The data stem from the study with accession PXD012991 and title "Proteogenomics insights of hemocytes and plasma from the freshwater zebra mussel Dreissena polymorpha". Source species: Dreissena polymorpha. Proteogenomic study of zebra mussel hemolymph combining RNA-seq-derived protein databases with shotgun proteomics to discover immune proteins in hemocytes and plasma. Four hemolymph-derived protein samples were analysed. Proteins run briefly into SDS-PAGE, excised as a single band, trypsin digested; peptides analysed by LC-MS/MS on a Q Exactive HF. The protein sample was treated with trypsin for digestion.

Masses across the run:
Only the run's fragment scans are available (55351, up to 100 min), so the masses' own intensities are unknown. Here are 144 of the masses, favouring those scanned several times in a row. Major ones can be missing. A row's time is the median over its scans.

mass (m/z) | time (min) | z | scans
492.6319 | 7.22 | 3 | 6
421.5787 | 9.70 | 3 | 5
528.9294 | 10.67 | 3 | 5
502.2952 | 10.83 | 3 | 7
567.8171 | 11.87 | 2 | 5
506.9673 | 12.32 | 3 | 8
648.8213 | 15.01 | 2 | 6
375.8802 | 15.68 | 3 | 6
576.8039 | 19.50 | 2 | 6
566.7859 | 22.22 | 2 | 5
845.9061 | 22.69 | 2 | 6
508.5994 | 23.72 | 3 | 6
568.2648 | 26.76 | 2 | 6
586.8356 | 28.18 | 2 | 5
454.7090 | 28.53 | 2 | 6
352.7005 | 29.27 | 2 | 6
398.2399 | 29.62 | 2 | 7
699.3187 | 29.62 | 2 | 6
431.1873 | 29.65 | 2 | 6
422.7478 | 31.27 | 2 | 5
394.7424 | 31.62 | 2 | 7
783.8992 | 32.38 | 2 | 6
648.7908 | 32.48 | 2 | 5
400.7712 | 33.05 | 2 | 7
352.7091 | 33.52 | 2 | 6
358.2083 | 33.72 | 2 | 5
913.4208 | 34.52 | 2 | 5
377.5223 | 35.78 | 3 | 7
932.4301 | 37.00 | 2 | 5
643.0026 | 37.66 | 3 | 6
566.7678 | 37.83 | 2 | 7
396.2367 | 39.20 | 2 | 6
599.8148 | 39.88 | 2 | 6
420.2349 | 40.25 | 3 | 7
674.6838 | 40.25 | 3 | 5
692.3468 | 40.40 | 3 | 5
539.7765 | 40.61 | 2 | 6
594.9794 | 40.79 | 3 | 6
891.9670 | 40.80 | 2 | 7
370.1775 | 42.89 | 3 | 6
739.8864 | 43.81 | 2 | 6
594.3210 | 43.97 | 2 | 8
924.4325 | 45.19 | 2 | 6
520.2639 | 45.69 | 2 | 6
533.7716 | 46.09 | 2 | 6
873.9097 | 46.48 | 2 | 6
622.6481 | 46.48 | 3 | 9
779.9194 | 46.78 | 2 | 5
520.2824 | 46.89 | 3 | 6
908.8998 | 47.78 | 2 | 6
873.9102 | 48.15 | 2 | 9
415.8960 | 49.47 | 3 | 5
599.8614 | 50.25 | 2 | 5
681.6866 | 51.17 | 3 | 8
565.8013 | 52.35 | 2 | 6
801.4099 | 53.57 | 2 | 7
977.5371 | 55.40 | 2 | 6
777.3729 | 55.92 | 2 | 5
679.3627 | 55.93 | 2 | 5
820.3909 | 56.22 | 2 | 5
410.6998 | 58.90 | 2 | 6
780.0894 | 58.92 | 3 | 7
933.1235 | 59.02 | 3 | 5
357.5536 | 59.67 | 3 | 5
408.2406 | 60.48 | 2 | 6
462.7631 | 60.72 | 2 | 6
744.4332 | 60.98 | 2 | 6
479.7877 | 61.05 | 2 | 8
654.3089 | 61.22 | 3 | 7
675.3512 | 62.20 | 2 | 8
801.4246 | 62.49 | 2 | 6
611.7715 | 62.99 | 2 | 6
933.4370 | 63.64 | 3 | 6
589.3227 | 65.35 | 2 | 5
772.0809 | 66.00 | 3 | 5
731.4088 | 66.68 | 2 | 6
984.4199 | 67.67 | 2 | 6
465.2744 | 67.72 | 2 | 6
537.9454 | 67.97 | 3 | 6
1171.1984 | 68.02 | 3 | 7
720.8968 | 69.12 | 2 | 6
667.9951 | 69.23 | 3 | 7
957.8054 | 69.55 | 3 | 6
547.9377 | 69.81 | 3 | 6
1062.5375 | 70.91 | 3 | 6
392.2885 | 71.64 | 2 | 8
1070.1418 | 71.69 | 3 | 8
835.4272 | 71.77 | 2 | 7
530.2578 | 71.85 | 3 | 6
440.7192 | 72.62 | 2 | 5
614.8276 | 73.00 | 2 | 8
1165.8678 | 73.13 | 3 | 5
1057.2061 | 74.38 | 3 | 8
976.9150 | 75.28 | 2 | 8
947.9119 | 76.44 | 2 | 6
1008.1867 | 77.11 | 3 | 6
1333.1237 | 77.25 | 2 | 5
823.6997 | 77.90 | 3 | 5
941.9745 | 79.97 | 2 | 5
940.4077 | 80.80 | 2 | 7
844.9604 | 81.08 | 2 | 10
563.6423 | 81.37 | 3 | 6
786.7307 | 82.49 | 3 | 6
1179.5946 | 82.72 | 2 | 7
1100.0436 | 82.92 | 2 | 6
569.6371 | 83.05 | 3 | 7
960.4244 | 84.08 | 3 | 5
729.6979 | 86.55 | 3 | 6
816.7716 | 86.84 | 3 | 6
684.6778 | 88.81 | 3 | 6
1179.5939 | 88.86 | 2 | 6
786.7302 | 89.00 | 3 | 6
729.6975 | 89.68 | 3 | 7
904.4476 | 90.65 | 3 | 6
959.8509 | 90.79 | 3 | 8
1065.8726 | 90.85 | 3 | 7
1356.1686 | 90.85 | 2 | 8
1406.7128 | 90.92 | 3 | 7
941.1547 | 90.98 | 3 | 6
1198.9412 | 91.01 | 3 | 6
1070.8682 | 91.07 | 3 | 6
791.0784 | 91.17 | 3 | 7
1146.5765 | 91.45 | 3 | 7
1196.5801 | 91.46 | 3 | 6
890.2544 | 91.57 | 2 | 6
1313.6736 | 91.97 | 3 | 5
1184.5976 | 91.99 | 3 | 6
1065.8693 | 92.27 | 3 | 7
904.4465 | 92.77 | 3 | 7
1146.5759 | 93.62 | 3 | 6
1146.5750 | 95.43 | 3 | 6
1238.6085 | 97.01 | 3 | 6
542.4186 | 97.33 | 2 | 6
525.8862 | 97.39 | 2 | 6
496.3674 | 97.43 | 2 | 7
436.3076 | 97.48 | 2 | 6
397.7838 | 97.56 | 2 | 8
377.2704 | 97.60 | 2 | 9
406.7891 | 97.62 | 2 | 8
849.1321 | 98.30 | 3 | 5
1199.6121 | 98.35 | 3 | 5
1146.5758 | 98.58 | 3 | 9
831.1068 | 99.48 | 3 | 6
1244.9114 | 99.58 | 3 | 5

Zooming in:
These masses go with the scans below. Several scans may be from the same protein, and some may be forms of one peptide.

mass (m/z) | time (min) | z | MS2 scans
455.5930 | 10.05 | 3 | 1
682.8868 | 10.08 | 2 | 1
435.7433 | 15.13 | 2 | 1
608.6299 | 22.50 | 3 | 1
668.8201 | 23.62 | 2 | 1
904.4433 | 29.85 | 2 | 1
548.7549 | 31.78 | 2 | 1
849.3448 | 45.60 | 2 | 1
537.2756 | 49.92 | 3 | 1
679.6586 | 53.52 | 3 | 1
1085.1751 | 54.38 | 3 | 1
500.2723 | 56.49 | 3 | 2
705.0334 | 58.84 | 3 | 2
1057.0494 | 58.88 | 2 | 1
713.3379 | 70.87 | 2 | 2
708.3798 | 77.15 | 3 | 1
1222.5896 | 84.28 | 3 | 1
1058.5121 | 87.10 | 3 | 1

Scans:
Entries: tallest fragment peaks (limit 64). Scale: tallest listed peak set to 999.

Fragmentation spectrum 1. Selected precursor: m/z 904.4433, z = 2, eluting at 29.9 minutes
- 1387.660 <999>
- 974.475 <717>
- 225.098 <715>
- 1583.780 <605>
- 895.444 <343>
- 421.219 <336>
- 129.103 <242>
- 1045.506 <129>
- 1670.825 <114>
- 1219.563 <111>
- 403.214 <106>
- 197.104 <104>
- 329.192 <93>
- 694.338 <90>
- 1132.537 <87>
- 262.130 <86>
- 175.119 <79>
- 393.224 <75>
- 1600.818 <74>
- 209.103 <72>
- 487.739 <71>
Explained peaks: 175.119 y1 | 974.475 y9 | 487.739 y9^2 | 1045.506 y10 | 1132.537 y11 | 1219.563 y12 | 1387.660 y14 | 694.338 y14^2 | 1583.780 y16 | 1670.825 y17 | 225.098 b2 | 421.219 b4 | 403.214 b4-H2O | 197.104 a2 | 393.224 a4 | 895.444 precursor-H2O^2
Leading candidate: HSPVPASSAPPTAQMSSR
Estimated probability: 90%

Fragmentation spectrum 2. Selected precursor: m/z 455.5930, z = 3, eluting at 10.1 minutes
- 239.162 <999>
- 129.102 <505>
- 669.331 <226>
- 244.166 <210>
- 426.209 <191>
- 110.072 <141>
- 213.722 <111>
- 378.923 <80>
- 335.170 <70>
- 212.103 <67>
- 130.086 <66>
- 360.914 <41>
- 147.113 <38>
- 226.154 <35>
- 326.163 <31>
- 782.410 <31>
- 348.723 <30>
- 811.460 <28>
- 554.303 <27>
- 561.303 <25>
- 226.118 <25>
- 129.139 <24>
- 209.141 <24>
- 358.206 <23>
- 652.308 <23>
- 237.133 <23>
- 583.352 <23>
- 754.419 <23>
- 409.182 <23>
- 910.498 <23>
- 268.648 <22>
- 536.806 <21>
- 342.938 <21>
Explained peaks: 147.113 y1 | 244.166 y2 | 358.206 y3 | 583.352 y5 | 348.723 y6^2 | 811.460 y7 | 426.209 b4 | 554.303 b5 | 669.331 b6 | 335.170 b6^2 | 782.410 b7 | 910.498 b8 | 561.303 b10^2 | 129.102 y1-H2O | 130.086 y1-NH3 | 226.154 y2-H2O | 409.182 b4-NH3 | 268.648 b5-H2O^2 | 652.308 b6-NH3 | 326.163 b6-H2O^2 | 754.419 a7
Leading candidate: RGPDKDLKPNPK
Estimated probability: 99%

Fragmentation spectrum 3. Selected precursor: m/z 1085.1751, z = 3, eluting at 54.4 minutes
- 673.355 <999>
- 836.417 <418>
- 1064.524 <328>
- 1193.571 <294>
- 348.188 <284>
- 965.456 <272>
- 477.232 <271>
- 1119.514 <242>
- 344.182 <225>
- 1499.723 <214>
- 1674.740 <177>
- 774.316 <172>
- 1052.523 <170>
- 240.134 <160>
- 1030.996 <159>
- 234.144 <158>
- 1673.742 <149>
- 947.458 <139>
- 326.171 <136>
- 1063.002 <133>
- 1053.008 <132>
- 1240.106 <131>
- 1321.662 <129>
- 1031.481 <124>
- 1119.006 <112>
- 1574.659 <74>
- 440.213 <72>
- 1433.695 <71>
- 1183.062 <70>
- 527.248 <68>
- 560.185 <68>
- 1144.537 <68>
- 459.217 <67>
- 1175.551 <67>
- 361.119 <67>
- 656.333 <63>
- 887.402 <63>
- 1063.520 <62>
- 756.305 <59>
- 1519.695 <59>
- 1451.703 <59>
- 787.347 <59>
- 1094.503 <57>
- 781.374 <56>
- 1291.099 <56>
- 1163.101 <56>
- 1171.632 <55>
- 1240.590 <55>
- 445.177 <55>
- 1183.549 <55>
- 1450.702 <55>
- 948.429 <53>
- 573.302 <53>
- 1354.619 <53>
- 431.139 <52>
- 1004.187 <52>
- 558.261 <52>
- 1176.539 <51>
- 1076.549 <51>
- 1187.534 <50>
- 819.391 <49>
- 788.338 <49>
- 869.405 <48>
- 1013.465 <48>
Explained peaks: 234.144 y2 | 348.188 y3 | 477.232 y4 | 673.355 y6 | 836.417 y7 | 965.456 y8 | 1064.524 y9 | 1193.571 y10 | 1321.662 y11 | 1450.702 y12 | 1119.006 y19^2 | 1183.062 y20^2 | 1354.619 y23^2 | 344.182 b3 | 774.316 b7 | 887.402 b8 | 1187.534 b11 | 1574.659 b14 | 1673.742 b15 | 1094.503 b19^2 | 459.217 y4-H2O | 656.333 y6-NH3 | 819.391 y7-NH3 | 947.458 y8-H2O | 948.429 y8-NH3 | 1175.551 y10-H2O | 1176.539 y10-NH3 | 1433.695 y12-NH3 | 781.374 y13-NH3^2 | 326.171 b3-H2O | 756.305 b7-H2O | 431.139 AEDD internal | 440.213 PVEN internal | 527.248 PVENS internal | 1119.514 y19^2 13C | 1451.703 y12 13C | 1674.740 b15 13C
Leading candidate: TLEAEDDLKGDEEEVQEKEVEYPVENSK with an M+2 precursor
Estimated probability: 99%

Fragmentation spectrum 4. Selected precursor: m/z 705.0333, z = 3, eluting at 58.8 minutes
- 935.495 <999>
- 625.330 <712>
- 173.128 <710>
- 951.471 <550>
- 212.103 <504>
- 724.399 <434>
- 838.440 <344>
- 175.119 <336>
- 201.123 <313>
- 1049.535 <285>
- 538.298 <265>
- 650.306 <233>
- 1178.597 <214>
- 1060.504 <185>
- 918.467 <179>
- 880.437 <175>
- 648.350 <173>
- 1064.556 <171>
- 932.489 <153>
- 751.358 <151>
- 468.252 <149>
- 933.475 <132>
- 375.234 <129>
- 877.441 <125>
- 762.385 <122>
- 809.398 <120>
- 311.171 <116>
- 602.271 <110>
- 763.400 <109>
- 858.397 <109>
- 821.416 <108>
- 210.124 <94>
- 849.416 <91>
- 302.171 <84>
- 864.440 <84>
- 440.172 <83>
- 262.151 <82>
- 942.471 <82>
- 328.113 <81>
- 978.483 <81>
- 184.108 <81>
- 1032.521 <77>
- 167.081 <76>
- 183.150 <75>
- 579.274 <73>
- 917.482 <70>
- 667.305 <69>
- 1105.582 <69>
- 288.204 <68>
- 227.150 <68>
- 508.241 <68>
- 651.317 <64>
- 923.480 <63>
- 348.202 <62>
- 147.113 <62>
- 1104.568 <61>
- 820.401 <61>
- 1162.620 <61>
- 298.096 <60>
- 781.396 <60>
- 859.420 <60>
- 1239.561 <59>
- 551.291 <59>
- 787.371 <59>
Explained peaks: 175.119 y1 | 262.151 y2 | 375.234 y3 | 538.298 y4 | 625.330 y5 | 724.399 y6 | 838.440 y7 | 935.495 y8 | 468.252 y8^2 | 1049.535 y9 | 1162.620 y10 | 201.123 b2 | 302.171 b3 | 809.398 b7 | 880.437 b8 | 951.471 b9 | 1064.556 b10 | 1178.597 b11 | 821.416 y7-NH3 | 917.482 y8-H2O | 918.467 y8-NH3 | 173.128 a2 | 923.480 a9 | 184.108 NP-CO internal | 212.103 NP internal | 298.096 HC(+57.02) internal | 311.171 PNV internal | 348.202 PLH internal | 440.172 HC(+57.02)AA internal | 579.274 PLHC(+57.02)A internal | 650.306 PLHC(+57.02)AA internal
Leading candidate: SITPLHC(+57.02)AAINPNVSYLSR
Estimated probability: 99%

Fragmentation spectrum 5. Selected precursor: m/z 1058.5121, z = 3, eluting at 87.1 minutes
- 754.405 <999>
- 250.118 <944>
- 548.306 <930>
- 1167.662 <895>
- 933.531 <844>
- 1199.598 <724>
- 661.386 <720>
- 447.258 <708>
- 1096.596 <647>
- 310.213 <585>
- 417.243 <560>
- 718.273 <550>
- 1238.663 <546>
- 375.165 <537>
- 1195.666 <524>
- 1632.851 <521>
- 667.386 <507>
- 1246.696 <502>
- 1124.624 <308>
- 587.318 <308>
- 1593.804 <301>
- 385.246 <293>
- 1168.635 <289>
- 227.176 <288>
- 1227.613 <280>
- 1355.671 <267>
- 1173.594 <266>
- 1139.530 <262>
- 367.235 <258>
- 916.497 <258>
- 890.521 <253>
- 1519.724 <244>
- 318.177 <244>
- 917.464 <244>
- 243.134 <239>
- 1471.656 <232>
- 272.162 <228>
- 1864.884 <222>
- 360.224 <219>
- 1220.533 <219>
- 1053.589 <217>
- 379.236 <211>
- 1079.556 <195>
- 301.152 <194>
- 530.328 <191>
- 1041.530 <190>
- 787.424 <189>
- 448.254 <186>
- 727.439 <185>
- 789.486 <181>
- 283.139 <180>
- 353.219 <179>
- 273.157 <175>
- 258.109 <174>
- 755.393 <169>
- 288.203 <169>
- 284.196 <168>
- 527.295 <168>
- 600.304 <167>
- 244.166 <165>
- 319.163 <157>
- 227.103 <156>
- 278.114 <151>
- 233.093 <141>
Explained peaks: no ion series assigned
Leading candidate: no reliable match

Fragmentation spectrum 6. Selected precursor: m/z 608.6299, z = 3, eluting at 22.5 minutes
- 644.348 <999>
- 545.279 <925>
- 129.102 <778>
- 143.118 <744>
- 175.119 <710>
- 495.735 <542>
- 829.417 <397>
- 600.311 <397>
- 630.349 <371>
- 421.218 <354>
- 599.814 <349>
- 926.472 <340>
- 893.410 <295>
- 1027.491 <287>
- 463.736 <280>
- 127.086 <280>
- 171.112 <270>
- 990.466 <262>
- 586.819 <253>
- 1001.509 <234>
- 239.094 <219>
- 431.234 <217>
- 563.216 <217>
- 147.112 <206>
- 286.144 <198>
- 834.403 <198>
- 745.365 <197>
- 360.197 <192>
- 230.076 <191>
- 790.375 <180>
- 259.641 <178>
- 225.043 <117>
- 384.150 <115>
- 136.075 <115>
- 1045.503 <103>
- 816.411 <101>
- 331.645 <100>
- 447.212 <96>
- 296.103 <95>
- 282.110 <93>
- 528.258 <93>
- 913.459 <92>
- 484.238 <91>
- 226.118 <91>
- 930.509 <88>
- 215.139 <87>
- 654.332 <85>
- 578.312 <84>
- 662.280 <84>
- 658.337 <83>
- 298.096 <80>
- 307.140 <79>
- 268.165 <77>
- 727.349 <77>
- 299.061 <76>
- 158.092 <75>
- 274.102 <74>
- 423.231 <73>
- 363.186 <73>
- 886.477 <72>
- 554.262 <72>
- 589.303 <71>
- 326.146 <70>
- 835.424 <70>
Relative to scan 1, this peptide measures about 16.00 Da heavier. Shared peaks include scan 1's b4 and y1. Shifted by that mass, divided by the ion's charge: that scan's y9 to 990.466, y9^2 to 495.735.
Explained peaks: 175.119 y1 | 893.410 y8 | 447.212 y8^2 | 990.466 y9 | 495.735 y9^2 | 421.218 b4 | 259.641 b5^2 | 589.303 b6 | 834.403 b9 | 158.092 y1-NH3 | 829.417 y8-CH4SO | 926.472 y9-CH4SO | 463.736 y9-CH4SO^2 | 658.337 b7-H2O | 745.365 b8-H2O | 816.411 b9-H2O | 913.459 b10-H2O | 268.165 VPA internal
Leading candidate: HSPVPASSAPPTAQM(+15.99)SSR
Estimated probability: 90%

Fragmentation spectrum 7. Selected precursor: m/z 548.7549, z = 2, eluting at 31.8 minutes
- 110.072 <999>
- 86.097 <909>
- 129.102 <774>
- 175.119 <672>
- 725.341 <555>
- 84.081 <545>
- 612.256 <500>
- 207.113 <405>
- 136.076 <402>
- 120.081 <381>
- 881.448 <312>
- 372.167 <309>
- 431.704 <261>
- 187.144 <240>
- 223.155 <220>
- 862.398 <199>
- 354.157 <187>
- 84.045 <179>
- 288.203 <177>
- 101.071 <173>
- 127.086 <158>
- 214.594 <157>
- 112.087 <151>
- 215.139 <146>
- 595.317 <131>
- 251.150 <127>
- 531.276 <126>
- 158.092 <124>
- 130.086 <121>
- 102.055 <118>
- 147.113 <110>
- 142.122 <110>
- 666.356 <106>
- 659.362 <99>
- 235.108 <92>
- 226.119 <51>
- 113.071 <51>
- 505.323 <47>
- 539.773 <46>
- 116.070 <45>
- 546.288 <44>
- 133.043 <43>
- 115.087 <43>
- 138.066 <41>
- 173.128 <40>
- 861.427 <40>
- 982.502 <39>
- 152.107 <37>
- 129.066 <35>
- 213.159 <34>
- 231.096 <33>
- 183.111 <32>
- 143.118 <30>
Explained peaks: 175.119 y1 | 612.256 y4 | 725.341 y5 | 862.398 y6 | 431.704 y6^2 | 235.108 b2 | 372.167 b3 | 158.092 y1-NH3 | 354.157 b3-H2O | 207.113 a2 | 223.155 HI-CO internal | 251.150 HI internal | 86.097 imm L/I | 110.072 imm H | 112.087 imm R-NH3 | 120.081 imm F | 133.043 imm C(cam) | 136.076 imm Y
Leading candidate: SFHINC(+57.02)YR
Estimated probability: 90%

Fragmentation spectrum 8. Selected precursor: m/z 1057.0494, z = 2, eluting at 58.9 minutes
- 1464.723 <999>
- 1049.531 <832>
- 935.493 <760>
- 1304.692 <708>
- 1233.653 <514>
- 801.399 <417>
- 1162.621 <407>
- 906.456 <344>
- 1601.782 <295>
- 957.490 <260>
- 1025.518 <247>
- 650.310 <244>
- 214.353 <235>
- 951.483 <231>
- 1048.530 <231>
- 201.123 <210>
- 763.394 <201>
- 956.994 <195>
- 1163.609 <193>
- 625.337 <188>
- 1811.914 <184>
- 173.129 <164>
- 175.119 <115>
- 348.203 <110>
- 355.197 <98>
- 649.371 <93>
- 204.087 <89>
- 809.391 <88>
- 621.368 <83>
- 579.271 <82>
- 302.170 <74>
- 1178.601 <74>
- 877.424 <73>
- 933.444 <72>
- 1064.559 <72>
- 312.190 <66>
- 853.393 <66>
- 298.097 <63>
Same neutral mass as scan 4, in a different charge state and at about the same time. Shared peaks include scan 4's b9, b10, b11, y1, y5, y8, y9 and y10.
Explained peaks: 175.119 y1 | 625.337 y5 | 935.493 y8 | 1049.531 y9 | 1162.621 y10 | 1233.653 y11 | 1304.692 y12 | 1464.723 y13 | 1601.782 y14 | 801.399 y14^2 | 1811.914 y16 | 906.456 y16^2 | 956.994 y17^2 | 201.123 b2 | 302.170 b3 | 649.371 b6 | 809.391 b7 | 951.483 b9 | 1064.559 b10 | 1178.601 b11 | 933.444 b9-H2O | 173.129 a2 | 621.368 a6 | 1048.530 precursor-NH3^2 | 298.097 HC(+57.02) internal | 312.190 ITP internal | 348.203 PLH internal | 579.271 PLHC(+57.02)A internal | 650.310 PLHC(+57.02)AA internal | 957.490 y17^2 13C
Leading candidate: SITPLHC(+57.02)AAINPNVSYLSR
Estimated probability: 99%

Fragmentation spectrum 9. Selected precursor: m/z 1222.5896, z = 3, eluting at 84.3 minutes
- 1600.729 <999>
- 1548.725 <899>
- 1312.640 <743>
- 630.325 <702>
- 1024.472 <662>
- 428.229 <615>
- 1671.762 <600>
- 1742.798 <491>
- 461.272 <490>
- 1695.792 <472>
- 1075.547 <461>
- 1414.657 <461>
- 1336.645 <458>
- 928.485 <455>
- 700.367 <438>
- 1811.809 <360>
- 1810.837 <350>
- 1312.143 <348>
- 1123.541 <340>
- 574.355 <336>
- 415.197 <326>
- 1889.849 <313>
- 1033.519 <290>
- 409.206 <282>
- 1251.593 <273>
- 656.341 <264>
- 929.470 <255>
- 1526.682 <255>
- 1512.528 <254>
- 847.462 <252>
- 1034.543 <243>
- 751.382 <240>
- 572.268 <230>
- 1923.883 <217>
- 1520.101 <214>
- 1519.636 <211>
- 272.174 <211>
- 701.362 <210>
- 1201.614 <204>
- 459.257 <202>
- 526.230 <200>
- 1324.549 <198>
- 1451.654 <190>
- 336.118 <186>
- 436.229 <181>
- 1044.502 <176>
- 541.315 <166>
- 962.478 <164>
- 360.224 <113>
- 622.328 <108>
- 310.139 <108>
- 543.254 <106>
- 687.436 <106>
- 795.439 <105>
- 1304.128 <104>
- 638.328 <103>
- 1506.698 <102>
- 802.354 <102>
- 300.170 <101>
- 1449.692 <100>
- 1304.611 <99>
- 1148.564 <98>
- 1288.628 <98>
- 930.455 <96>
Explained peaks: 360.224 y3 | 461.272 y4 | 574.355 y5 | 687.436 y6 | 847.462 y7 | 1033.519 y9 | 1148.564 y10 | 1336.645 y12 | 1451.654 y13 | 1548.725 y14 | 1695.792 y15 | 1810.837 y16 | 1923.883 y17 | 1312.143 y23^2 | 428.229 b3 | 541.315 b4 | 656.341 b5 | 929.470 b7 | 928.485 b15^2 | 638.328 b5-H2O | 1123.541 b9-NH3 | 310.139 PPD internal | 409.206 PPDV internal | 415.197 WLD internal | 543.254 QWLD internal | 572.268 PPDVY internal | 700.367 PPDVYK internal | 1312.640 y23^2 13C
Leading candidate: IQWLDLC(+57.02)NPPDVYKIDFPDSTDADC(+57.02)ILTNVK
Estimated probability: 99%

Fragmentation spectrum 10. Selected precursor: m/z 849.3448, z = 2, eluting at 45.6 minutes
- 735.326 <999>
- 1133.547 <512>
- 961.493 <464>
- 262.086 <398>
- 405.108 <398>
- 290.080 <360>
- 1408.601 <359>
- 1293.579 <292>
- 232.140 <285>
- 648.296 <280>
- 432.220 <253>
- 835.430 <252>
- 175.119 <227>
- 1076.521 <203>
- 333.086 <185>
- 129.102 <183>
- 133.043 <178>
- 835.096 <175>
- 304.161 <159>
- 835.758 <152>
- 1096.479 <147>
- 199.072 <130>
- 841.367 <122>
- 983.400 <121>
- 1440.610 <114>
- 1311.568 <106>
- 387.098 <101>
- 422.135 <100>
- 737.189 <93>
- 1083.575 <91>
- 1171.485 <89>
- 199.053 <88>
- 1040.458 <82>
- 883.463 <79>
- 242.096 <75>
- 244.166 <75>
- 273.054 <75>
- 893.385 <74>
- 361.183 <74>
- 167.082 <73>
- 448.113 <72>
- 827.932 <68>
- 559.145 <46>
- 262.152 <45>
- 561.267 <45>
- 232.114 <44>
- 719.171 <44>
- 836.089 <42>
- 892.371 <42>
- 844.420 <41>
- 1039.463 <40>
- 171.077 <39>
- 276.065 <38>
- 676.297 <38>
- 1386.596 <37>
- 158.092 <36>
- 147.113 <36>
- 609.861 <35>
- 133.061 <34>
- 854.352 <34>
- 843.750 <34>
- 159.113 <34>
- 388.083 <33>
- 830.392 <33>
Explained peaks: 175.119 y1 | 232.140 y2 | 361.183 y3 | 432.220 y4 | 561.267 y5 | 648.296 y6 | 735.326 y7 | 961.493 y9 | 1076.521 y10 | 1133.547 y11 | 1293.579 y12 | 1408.601 y13 | 290.080 b2 | 405.108 b3 | 737.189 b6 | 158.092 y1-NH3 | 830.392 y8-H2O | 387.098 b3-H2O | 719.171 b6-H2O | 133.043 a1 | 262.086 a2 | 276.065 DC(+57.02) internal | 333.086 DC(+57.02)G internal | 448.113 DC(+57.02)GD internal
Leading candidate: C(+57.02)EDC(+57.02)GDLLSSEAEGR
Estimated probability: 99%

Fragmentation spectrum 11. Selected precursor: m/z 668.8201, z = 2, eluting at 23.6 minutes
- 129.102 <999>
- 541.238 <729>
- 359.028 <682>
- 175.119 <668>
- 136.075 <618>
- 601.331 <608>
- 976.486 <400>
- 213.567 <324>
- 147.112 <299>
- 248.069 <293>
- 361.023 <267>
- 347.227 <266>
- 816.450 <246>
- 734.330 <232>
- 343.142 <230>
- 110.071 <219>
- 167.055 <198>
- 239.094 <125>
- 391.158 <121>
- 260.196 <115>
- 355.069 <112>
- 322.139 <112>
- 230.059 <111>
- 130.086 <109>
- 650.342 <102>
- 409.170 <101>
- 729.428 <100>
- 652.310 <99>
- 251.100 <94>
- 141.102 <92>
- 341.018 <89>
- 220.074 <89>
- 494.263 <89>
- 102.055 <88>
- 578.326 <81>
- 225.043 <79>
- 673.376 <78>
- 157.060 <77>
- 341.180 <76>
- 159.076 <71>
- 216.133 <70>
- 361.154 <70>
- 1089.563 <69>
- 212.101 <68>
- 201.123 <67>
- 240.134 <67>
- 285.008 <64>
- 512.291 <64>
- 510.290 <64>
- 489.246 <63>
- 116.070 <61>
Explained peaks: 175.119 y1 | 601.331 y5 | 729.428 y6 | 816.450 y7 | 976.486 y8 | 1089.563 y9 | 248.069 b2 | 361.154 b3 | 230.059 b2-H2O | 343.142 b3-H2O | 220.074 a2 | 489.246 IC(+57.02)SK internal
Leading candidate: C(+57.02)SIC(+57.02)SKPITDR
Estimated probability: 99%

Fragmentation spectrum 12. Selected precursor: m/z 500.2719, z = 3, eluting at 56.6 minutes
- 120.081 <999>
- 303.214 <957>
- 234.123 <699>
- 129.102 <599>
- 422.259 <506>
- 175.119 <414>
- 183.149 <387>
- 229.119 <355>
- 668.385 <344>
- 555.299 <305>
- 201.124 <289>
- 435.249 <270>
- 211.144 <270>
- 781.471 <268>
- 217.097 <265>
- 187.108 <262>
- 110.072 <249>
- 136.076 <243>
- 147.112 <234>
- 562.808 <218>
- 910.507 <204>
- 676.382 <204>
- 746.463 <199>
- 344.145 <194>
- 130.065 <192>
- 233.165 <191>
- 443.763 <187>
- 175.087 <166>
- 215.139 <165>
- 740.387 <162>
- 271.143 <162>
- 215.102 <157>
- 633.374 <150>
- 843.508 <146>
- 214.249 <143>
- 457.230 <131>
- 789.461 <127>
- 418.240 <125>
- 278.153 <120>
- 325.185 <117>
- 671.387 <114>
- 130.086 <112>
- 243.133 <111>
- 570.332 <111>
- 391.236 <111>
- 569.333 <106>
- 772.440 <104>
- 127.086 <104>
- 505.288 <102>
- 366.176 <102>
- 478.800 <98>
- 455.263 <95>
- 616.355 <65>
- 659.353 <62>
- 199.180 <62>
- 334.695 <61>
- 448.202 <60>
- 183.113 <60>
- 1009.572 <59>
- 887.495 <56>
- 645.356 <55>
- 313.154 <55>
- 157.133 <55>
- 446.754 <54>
Explained peaks: 175.119 y1 | 303.214 y2 | 418.240 y3 | 555.299 y4 | 278.153 y4^2 | 668.385 y5 | 334.695 y5^2 | 781.471 y6 | 391.236 y6^2 | 910.507 y7 | 1009.572 y8 | 505.288 y8^2 | 562.808 y9^2 | 446.754 y7-H2O^2 | 234.123 a2 | 344.145 DVE internal | 366.176 LHD internal | 457.230 LDVE internal | 110.072 imm H | 120.081 imm F
Leading candidate: NFLDVEILHDKR
Estimated probability: 99%

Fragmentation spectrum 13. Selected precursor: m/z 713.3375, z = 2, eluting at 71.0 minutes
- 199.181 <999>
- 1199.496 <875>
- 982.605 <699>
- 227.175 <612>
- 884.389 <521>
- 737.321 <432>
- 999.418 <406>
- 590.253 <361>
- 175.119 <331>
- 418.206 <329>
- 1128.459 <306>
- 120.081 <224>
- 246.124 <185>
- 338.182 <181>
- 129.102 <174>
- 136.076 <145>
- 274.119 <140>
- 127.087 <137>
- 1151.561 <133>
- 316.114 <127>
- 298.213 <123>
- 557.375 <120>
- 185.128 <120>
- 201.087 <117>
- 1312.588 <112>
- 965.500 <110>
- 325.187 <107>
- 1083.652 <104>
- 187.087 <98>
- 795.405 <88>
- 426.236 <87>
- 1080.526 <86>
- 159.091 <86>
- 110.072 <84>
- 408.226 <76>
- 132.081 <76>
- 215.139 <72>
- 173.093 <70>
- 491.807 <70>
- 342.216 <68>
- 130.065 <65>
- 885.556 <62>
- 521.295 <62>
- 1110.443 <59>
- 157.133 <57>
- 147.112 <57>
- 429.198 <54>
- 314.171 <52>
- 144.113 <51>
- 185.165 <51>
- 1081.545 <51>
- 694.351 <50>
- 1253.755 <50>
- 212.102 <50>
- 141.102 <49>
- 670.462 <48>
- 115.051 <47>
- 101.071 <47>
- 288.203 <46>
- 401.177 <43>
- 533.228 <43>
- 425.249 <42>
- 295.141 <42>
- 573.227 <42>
Explained peaks: 175.119 y1 | 418.206 y3 | 533.228 y4 | 590.253 y5 | 737.321 y6 | 884.389 y7 | 999.418 y8 | 1128.459 y9 | 1199.496 y10 | 1312.588 y11 | 227.175 b2 | 298.213 b3 | 401.177 y3-NH3 | 573.227 y5-NH3 | 1110.443 y9-H2O | 199.181 a2 | 157.133 LA-CO internal | 173.093 AE-CO internal | 185.128 LA internal | 201.087 AE internal | 314.171 LAE internal | 316.114 AED internal | 429.198 LAED internal | 120.081 imm F
Leading candidate: ILAEDFFGDNER
Estimated probability: 99%

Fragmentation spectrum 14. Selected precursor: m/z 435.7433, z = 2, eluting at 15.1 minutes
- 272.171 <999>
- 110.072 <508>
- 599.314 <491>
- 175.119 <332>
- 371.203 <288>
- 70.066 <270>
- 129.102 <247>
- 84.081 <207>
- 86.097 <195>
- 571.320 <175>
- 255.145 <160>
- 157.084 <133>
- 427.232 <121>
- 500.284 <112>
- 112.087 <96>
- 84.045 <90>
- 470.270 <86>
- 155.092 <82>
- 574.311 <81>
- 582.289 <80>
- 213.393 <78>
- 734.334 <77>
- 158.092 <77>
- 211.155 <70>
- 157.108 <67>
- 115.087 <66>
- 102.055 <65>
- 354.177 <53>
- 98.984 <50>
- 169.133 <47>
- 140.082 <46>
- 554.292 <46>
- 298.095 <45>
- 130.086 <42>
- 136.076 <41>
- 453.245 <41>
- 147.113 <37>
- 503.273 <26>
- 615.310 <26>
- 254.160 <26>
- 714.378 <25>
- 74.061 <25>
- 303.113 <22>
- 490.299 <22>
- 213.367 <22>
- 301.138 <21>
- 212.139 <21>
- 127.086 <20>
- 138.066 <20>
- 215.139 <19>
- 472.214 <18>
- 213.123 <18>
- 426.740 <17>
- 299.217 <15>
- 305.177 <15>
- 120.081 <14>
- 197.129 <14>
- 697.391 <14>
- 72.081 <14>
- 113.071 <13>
Explained peaks: 175.119 y1 | 272.171 y2 | 500.284 y4 | 615.310 y5 | 714.378 y6 | 371.203 b3 | 470.270 b4 | 599.314 b5 | 157.108 y1-H2O | 158.092 y1-NH3 | 254.160 y2-H2O | 255.145 y2-NH3 | 354.177 b3-NH3 | 453.245 b4-NH3 | 582.289 b5-NH3 | 571.320 a5 | 426.740 precursor-H2O^2 | 427.232 precursor-NH3^2 | 70.066 imm P | 72.081 imm V | 84.045 imm E-H2O | 102.055 imm E | 112.087 imm R-NH3
Leading candidate: RVDVEPR
Estimated probability: 99%

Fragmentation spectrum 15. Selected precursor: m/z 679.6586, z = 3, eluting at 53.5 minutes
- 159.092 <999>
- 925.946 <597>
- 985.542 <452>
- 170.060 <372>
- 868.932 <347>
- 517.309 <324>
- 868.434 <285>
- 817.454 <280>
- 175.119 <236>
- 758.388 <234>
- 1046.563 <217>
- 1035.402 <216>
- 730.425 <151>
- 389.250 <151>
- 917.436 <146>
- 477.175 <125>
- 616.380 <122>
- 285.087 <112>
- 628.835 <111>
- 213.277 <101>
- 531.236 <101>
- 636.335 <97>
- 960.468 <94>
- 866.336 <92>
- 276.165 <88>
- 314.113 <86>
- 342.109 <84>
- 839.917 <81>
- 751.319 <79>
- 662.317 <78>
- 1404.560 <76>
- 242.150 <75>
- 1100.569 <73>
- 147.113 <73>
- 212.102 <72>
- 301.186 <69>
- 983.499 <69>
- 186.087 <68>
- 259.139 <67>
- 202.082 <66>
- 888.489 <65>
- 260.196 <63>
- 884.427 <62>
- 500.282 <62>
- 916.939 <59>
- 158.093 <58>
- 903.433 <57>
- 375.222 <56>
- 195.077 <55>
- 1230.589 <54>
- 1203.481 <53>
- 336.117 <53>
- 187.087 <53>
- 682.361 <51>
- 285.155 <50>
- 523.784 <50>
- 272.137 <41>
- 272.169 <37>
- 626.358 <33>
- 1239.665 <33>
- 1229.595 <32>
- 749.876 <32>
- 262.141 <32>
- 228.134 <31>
Explained peaks: no ion series assigned
Leading candidate: unassigned

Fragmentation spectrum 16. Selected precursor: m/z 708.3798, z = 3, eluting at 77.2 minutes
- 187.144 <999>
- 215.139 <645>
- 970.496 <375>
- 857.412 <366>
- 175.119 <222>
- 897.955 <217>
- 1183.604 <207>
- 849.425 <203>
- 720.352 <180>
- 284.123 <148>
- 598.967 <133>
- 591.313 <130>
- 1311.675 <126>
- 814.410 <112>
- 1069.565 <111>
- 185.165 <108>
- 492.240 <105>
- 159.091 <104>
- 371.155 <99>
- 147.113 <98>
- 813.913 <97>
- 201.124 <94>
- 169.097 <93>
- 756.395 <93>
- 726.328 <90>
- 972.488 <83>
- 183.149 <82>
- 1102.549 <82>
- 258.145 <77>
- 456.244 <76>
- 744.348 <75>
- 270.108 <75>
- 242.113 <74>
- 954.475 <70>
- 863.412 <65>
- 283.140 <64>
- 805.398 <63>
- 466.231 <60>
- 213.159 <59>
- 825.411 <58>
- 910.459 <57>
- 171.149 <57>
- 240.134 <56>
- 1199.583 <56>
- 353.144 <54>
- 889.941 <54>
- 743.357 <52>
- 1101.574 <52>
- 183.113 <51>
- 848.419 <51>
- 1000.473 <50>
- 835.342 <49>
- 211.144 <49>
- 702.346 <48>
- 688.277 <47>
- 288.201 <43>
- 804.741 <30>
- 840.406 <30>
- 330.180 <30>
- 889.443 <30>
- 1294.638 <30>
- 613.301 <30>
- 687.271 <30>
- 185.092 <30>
Explained peaks: 175.119 y1 | 492.240 y4 | 591.313 y5 | 720.352 y6 | 857.412 y7 | 970.496 y8 | 1069.565 y9 | 1183.604 y10 | 1311.675 y11 | 756.395 y13^2 | 813.913 y14^2 | 849.425 y15^2 | 897.955 y16^2 | 598.967 y16^3 | 215.139 b2 | 702.346 y6-H2O | 1294.638 y11-NH3 | 805.398 y14-NH3^2 | 889.443 y16-NH3^2 | 187.144 a2 | 169.097 PA internal | 183.113 SL-H2O internal | 183.149 LP-CO internal | 185.165 VL-CO internal | 201.124 SL internal | 211.144 LP internal | 213.159 VL internal | 284.123 PAD internal | 371.155 PADS internal | 814.410 y14^2 13C | 889.941 y16-NH3^2 13C
Leading candidate: TILPADSLQNVLHEVSTER with an M+1 precursor
Estimated probability: 99%

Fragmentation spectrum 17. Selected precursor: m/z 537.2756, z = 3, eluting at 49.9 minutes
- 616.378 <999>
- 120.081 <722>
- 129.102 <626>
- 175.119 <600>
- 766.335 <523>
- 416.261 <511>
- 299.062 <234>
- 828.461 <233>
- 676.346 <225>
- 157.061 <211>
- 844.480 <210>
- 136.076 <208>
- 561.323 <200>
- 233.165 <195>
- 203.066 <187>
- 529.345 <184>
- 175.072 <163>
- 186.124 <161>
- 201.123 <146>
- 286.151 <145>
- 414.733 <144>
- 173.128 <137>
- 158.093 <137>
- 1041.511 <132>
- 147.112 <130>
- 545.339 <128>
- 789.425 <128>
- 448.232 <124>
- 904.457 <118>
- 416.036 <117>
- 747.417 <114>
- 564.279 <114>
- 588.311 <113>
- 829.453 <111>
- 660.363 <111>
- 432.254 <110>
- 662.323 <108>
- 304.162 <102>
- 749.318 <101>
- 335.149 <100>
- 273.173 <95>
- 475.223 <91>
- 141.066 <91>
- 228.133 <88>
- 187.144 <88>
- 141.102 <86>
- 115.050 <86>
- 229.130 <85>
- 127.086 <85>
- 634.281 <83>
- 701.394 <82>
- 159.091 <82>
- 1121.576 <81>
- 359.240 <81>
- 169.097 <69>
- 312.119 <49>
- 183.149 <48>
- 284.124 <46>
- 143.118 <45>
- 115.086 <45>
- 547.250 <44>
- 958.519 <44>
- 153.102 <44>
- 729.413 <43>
Explained peaks: 175.119 y1 | 359.240 y3 | 416.261 y4 | 529.345 y5 | 616.378 y6 | 747.417 y7 | 958.519 y9 | 1121.576 y10 | 203.066 b2 | 766.335 b7 | 158.093 y1-NH3 | 229.130 y2-NH3 | 729.413 y7-H2O | 634.281 b6-H2O | 175.072 a2 | 173.128 SL-CO internal | 186.124 GK internal | 201.123 SL internal | 136.076 imm Y
Leading candidate: SDTGKYNPMSLGIAR
Estimated probability: 90%

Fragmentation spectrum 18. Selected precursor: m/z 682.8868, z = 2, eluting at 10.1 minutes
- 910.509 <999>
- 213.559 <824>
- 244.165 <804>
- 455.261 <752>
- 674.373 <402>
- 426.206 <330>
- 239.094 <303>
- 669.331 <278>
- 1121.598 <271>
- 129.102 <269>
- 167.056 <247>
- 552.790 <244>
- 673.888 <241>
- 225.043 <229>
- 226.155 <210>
The same neutral mass as scan 2, at another charge and at about the same time. The peaks in common include scan 2's b4, b6, b8 and y2.
Explained peaks: 244.165 y2 | 455.261 y4 | 426.206 b4 | 669.331 b6 | 910.509 b8 | 1121.598 b10 | 129.102 y1-H2O | 226.155 y2-H2O | 552.790 b10-NH3^2 | 674.373 precursor-NH3^2
Leading candidate: RGPDKDLKPNPK
Estimated probability: 90%

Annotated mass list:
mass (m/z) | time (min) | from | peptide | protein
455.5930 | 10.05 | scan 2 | RGPDKDLKPNPK | Uncharacterized protein (A0A9D4LA25)
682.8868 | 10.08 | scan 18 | RGPDKDLKPNPK | Uncharacterized protein (A0A9D4LA25)
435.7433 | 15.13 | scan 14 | RVDVEPR | Uncharacterized protein (A0A9D4LA25)
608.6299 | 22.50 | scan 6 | HSPVPASSAPPTAQM(+15.99)SSR | LIM zinc-binding domain-containing protein (A0A9D4ELF1)
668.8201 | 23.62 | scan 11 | C(+57.02)SIC(+57.02)SKPITDR | LIM zinc-binding domain-containing protein (A0A9D4ELF1)
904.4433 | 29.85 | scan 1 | HSPVPASSAPPTAQMSSR | LIM zinc-binding domain-containing protein (A0A9D4ELF1)
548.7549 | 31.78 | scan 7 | SFHINC(+57.02)YR | LIM zinc-binding domain-containing protein (A0A9D4ELF1)
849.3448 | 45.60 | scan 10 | C(+57.02)EDC(+57.02)GDLLSSEAEGR | LIM zinc-binding domain-containing protein (A0A9D4ELF1)
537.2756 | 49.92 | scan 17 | SDTGKYNPMSLGIAR | Uncharacterized protein (A0A9D4LA25)
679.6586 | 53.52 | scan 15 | no label | -
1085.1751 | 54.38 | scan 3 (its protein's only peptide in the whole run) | TLEAEDDLKGDEEEVQEKEVEYPVENSK with an M+2 precursor | Uncharacterized protein (A0A9D4M7G5) (rests on one peptide)
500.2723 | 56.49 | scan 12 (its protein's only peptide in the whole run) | NFLDVEILHDKR | Uncharacterized protein (A0A9D4M7G5) (rests on one peptide)
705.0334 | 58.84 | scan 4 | SITPLHC(+57.02)AAINPNVSYLSR | Uncharacterized protein (A0A9D4LA25)
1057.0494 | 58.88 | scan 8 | SITPLHC(+57.02)AAINPNVSYLSR | Uncharacterized protein (A0A9D4LA25)
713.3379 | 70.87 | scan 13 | ILAEDFFGDNER | Uncharacterized protein (A0A9D4LA25)
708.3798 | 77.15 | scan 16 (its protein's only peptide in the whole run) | TILPADSLQNVLHEVSTER with an M+1 precursor | GCS light chain (A0A9D4EA23) (rests on one peptide)
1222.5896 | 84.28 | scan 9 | IQWLDLC(+57.02)NPPDVYKIDFPDSTDADC(+57.02)ILTNVK | Uncharacterized protein (A0A9D4LA25)
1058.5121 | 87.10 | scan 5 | no label | -

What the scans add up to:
- Scans 1, 6, 7, 10 and 11: 4 peptides of LIM zinc-binding domain-containing protein (DPMN_157902, A0A9D4ELF1). These scans cover residues 298-315, 415-425 and 500-522 of its 552 residues.
- Scans 2, 4, 8, 9, 13, 14, 17 and 18: 6 peptides of Uncharacterized protein (DPMN_097163, A0A9D4LA25). These scans cover residues 41-47, 117-147, 251-262, 342-353, 367-381 and 507-525 of its 613 residues.
- Scans 3 and 12: 2 peptides of Uncharacterized protein (DPMN_034382, A0A9D4M7G5). These scans cover residues 31-58 and 61-72 of its 92 residues.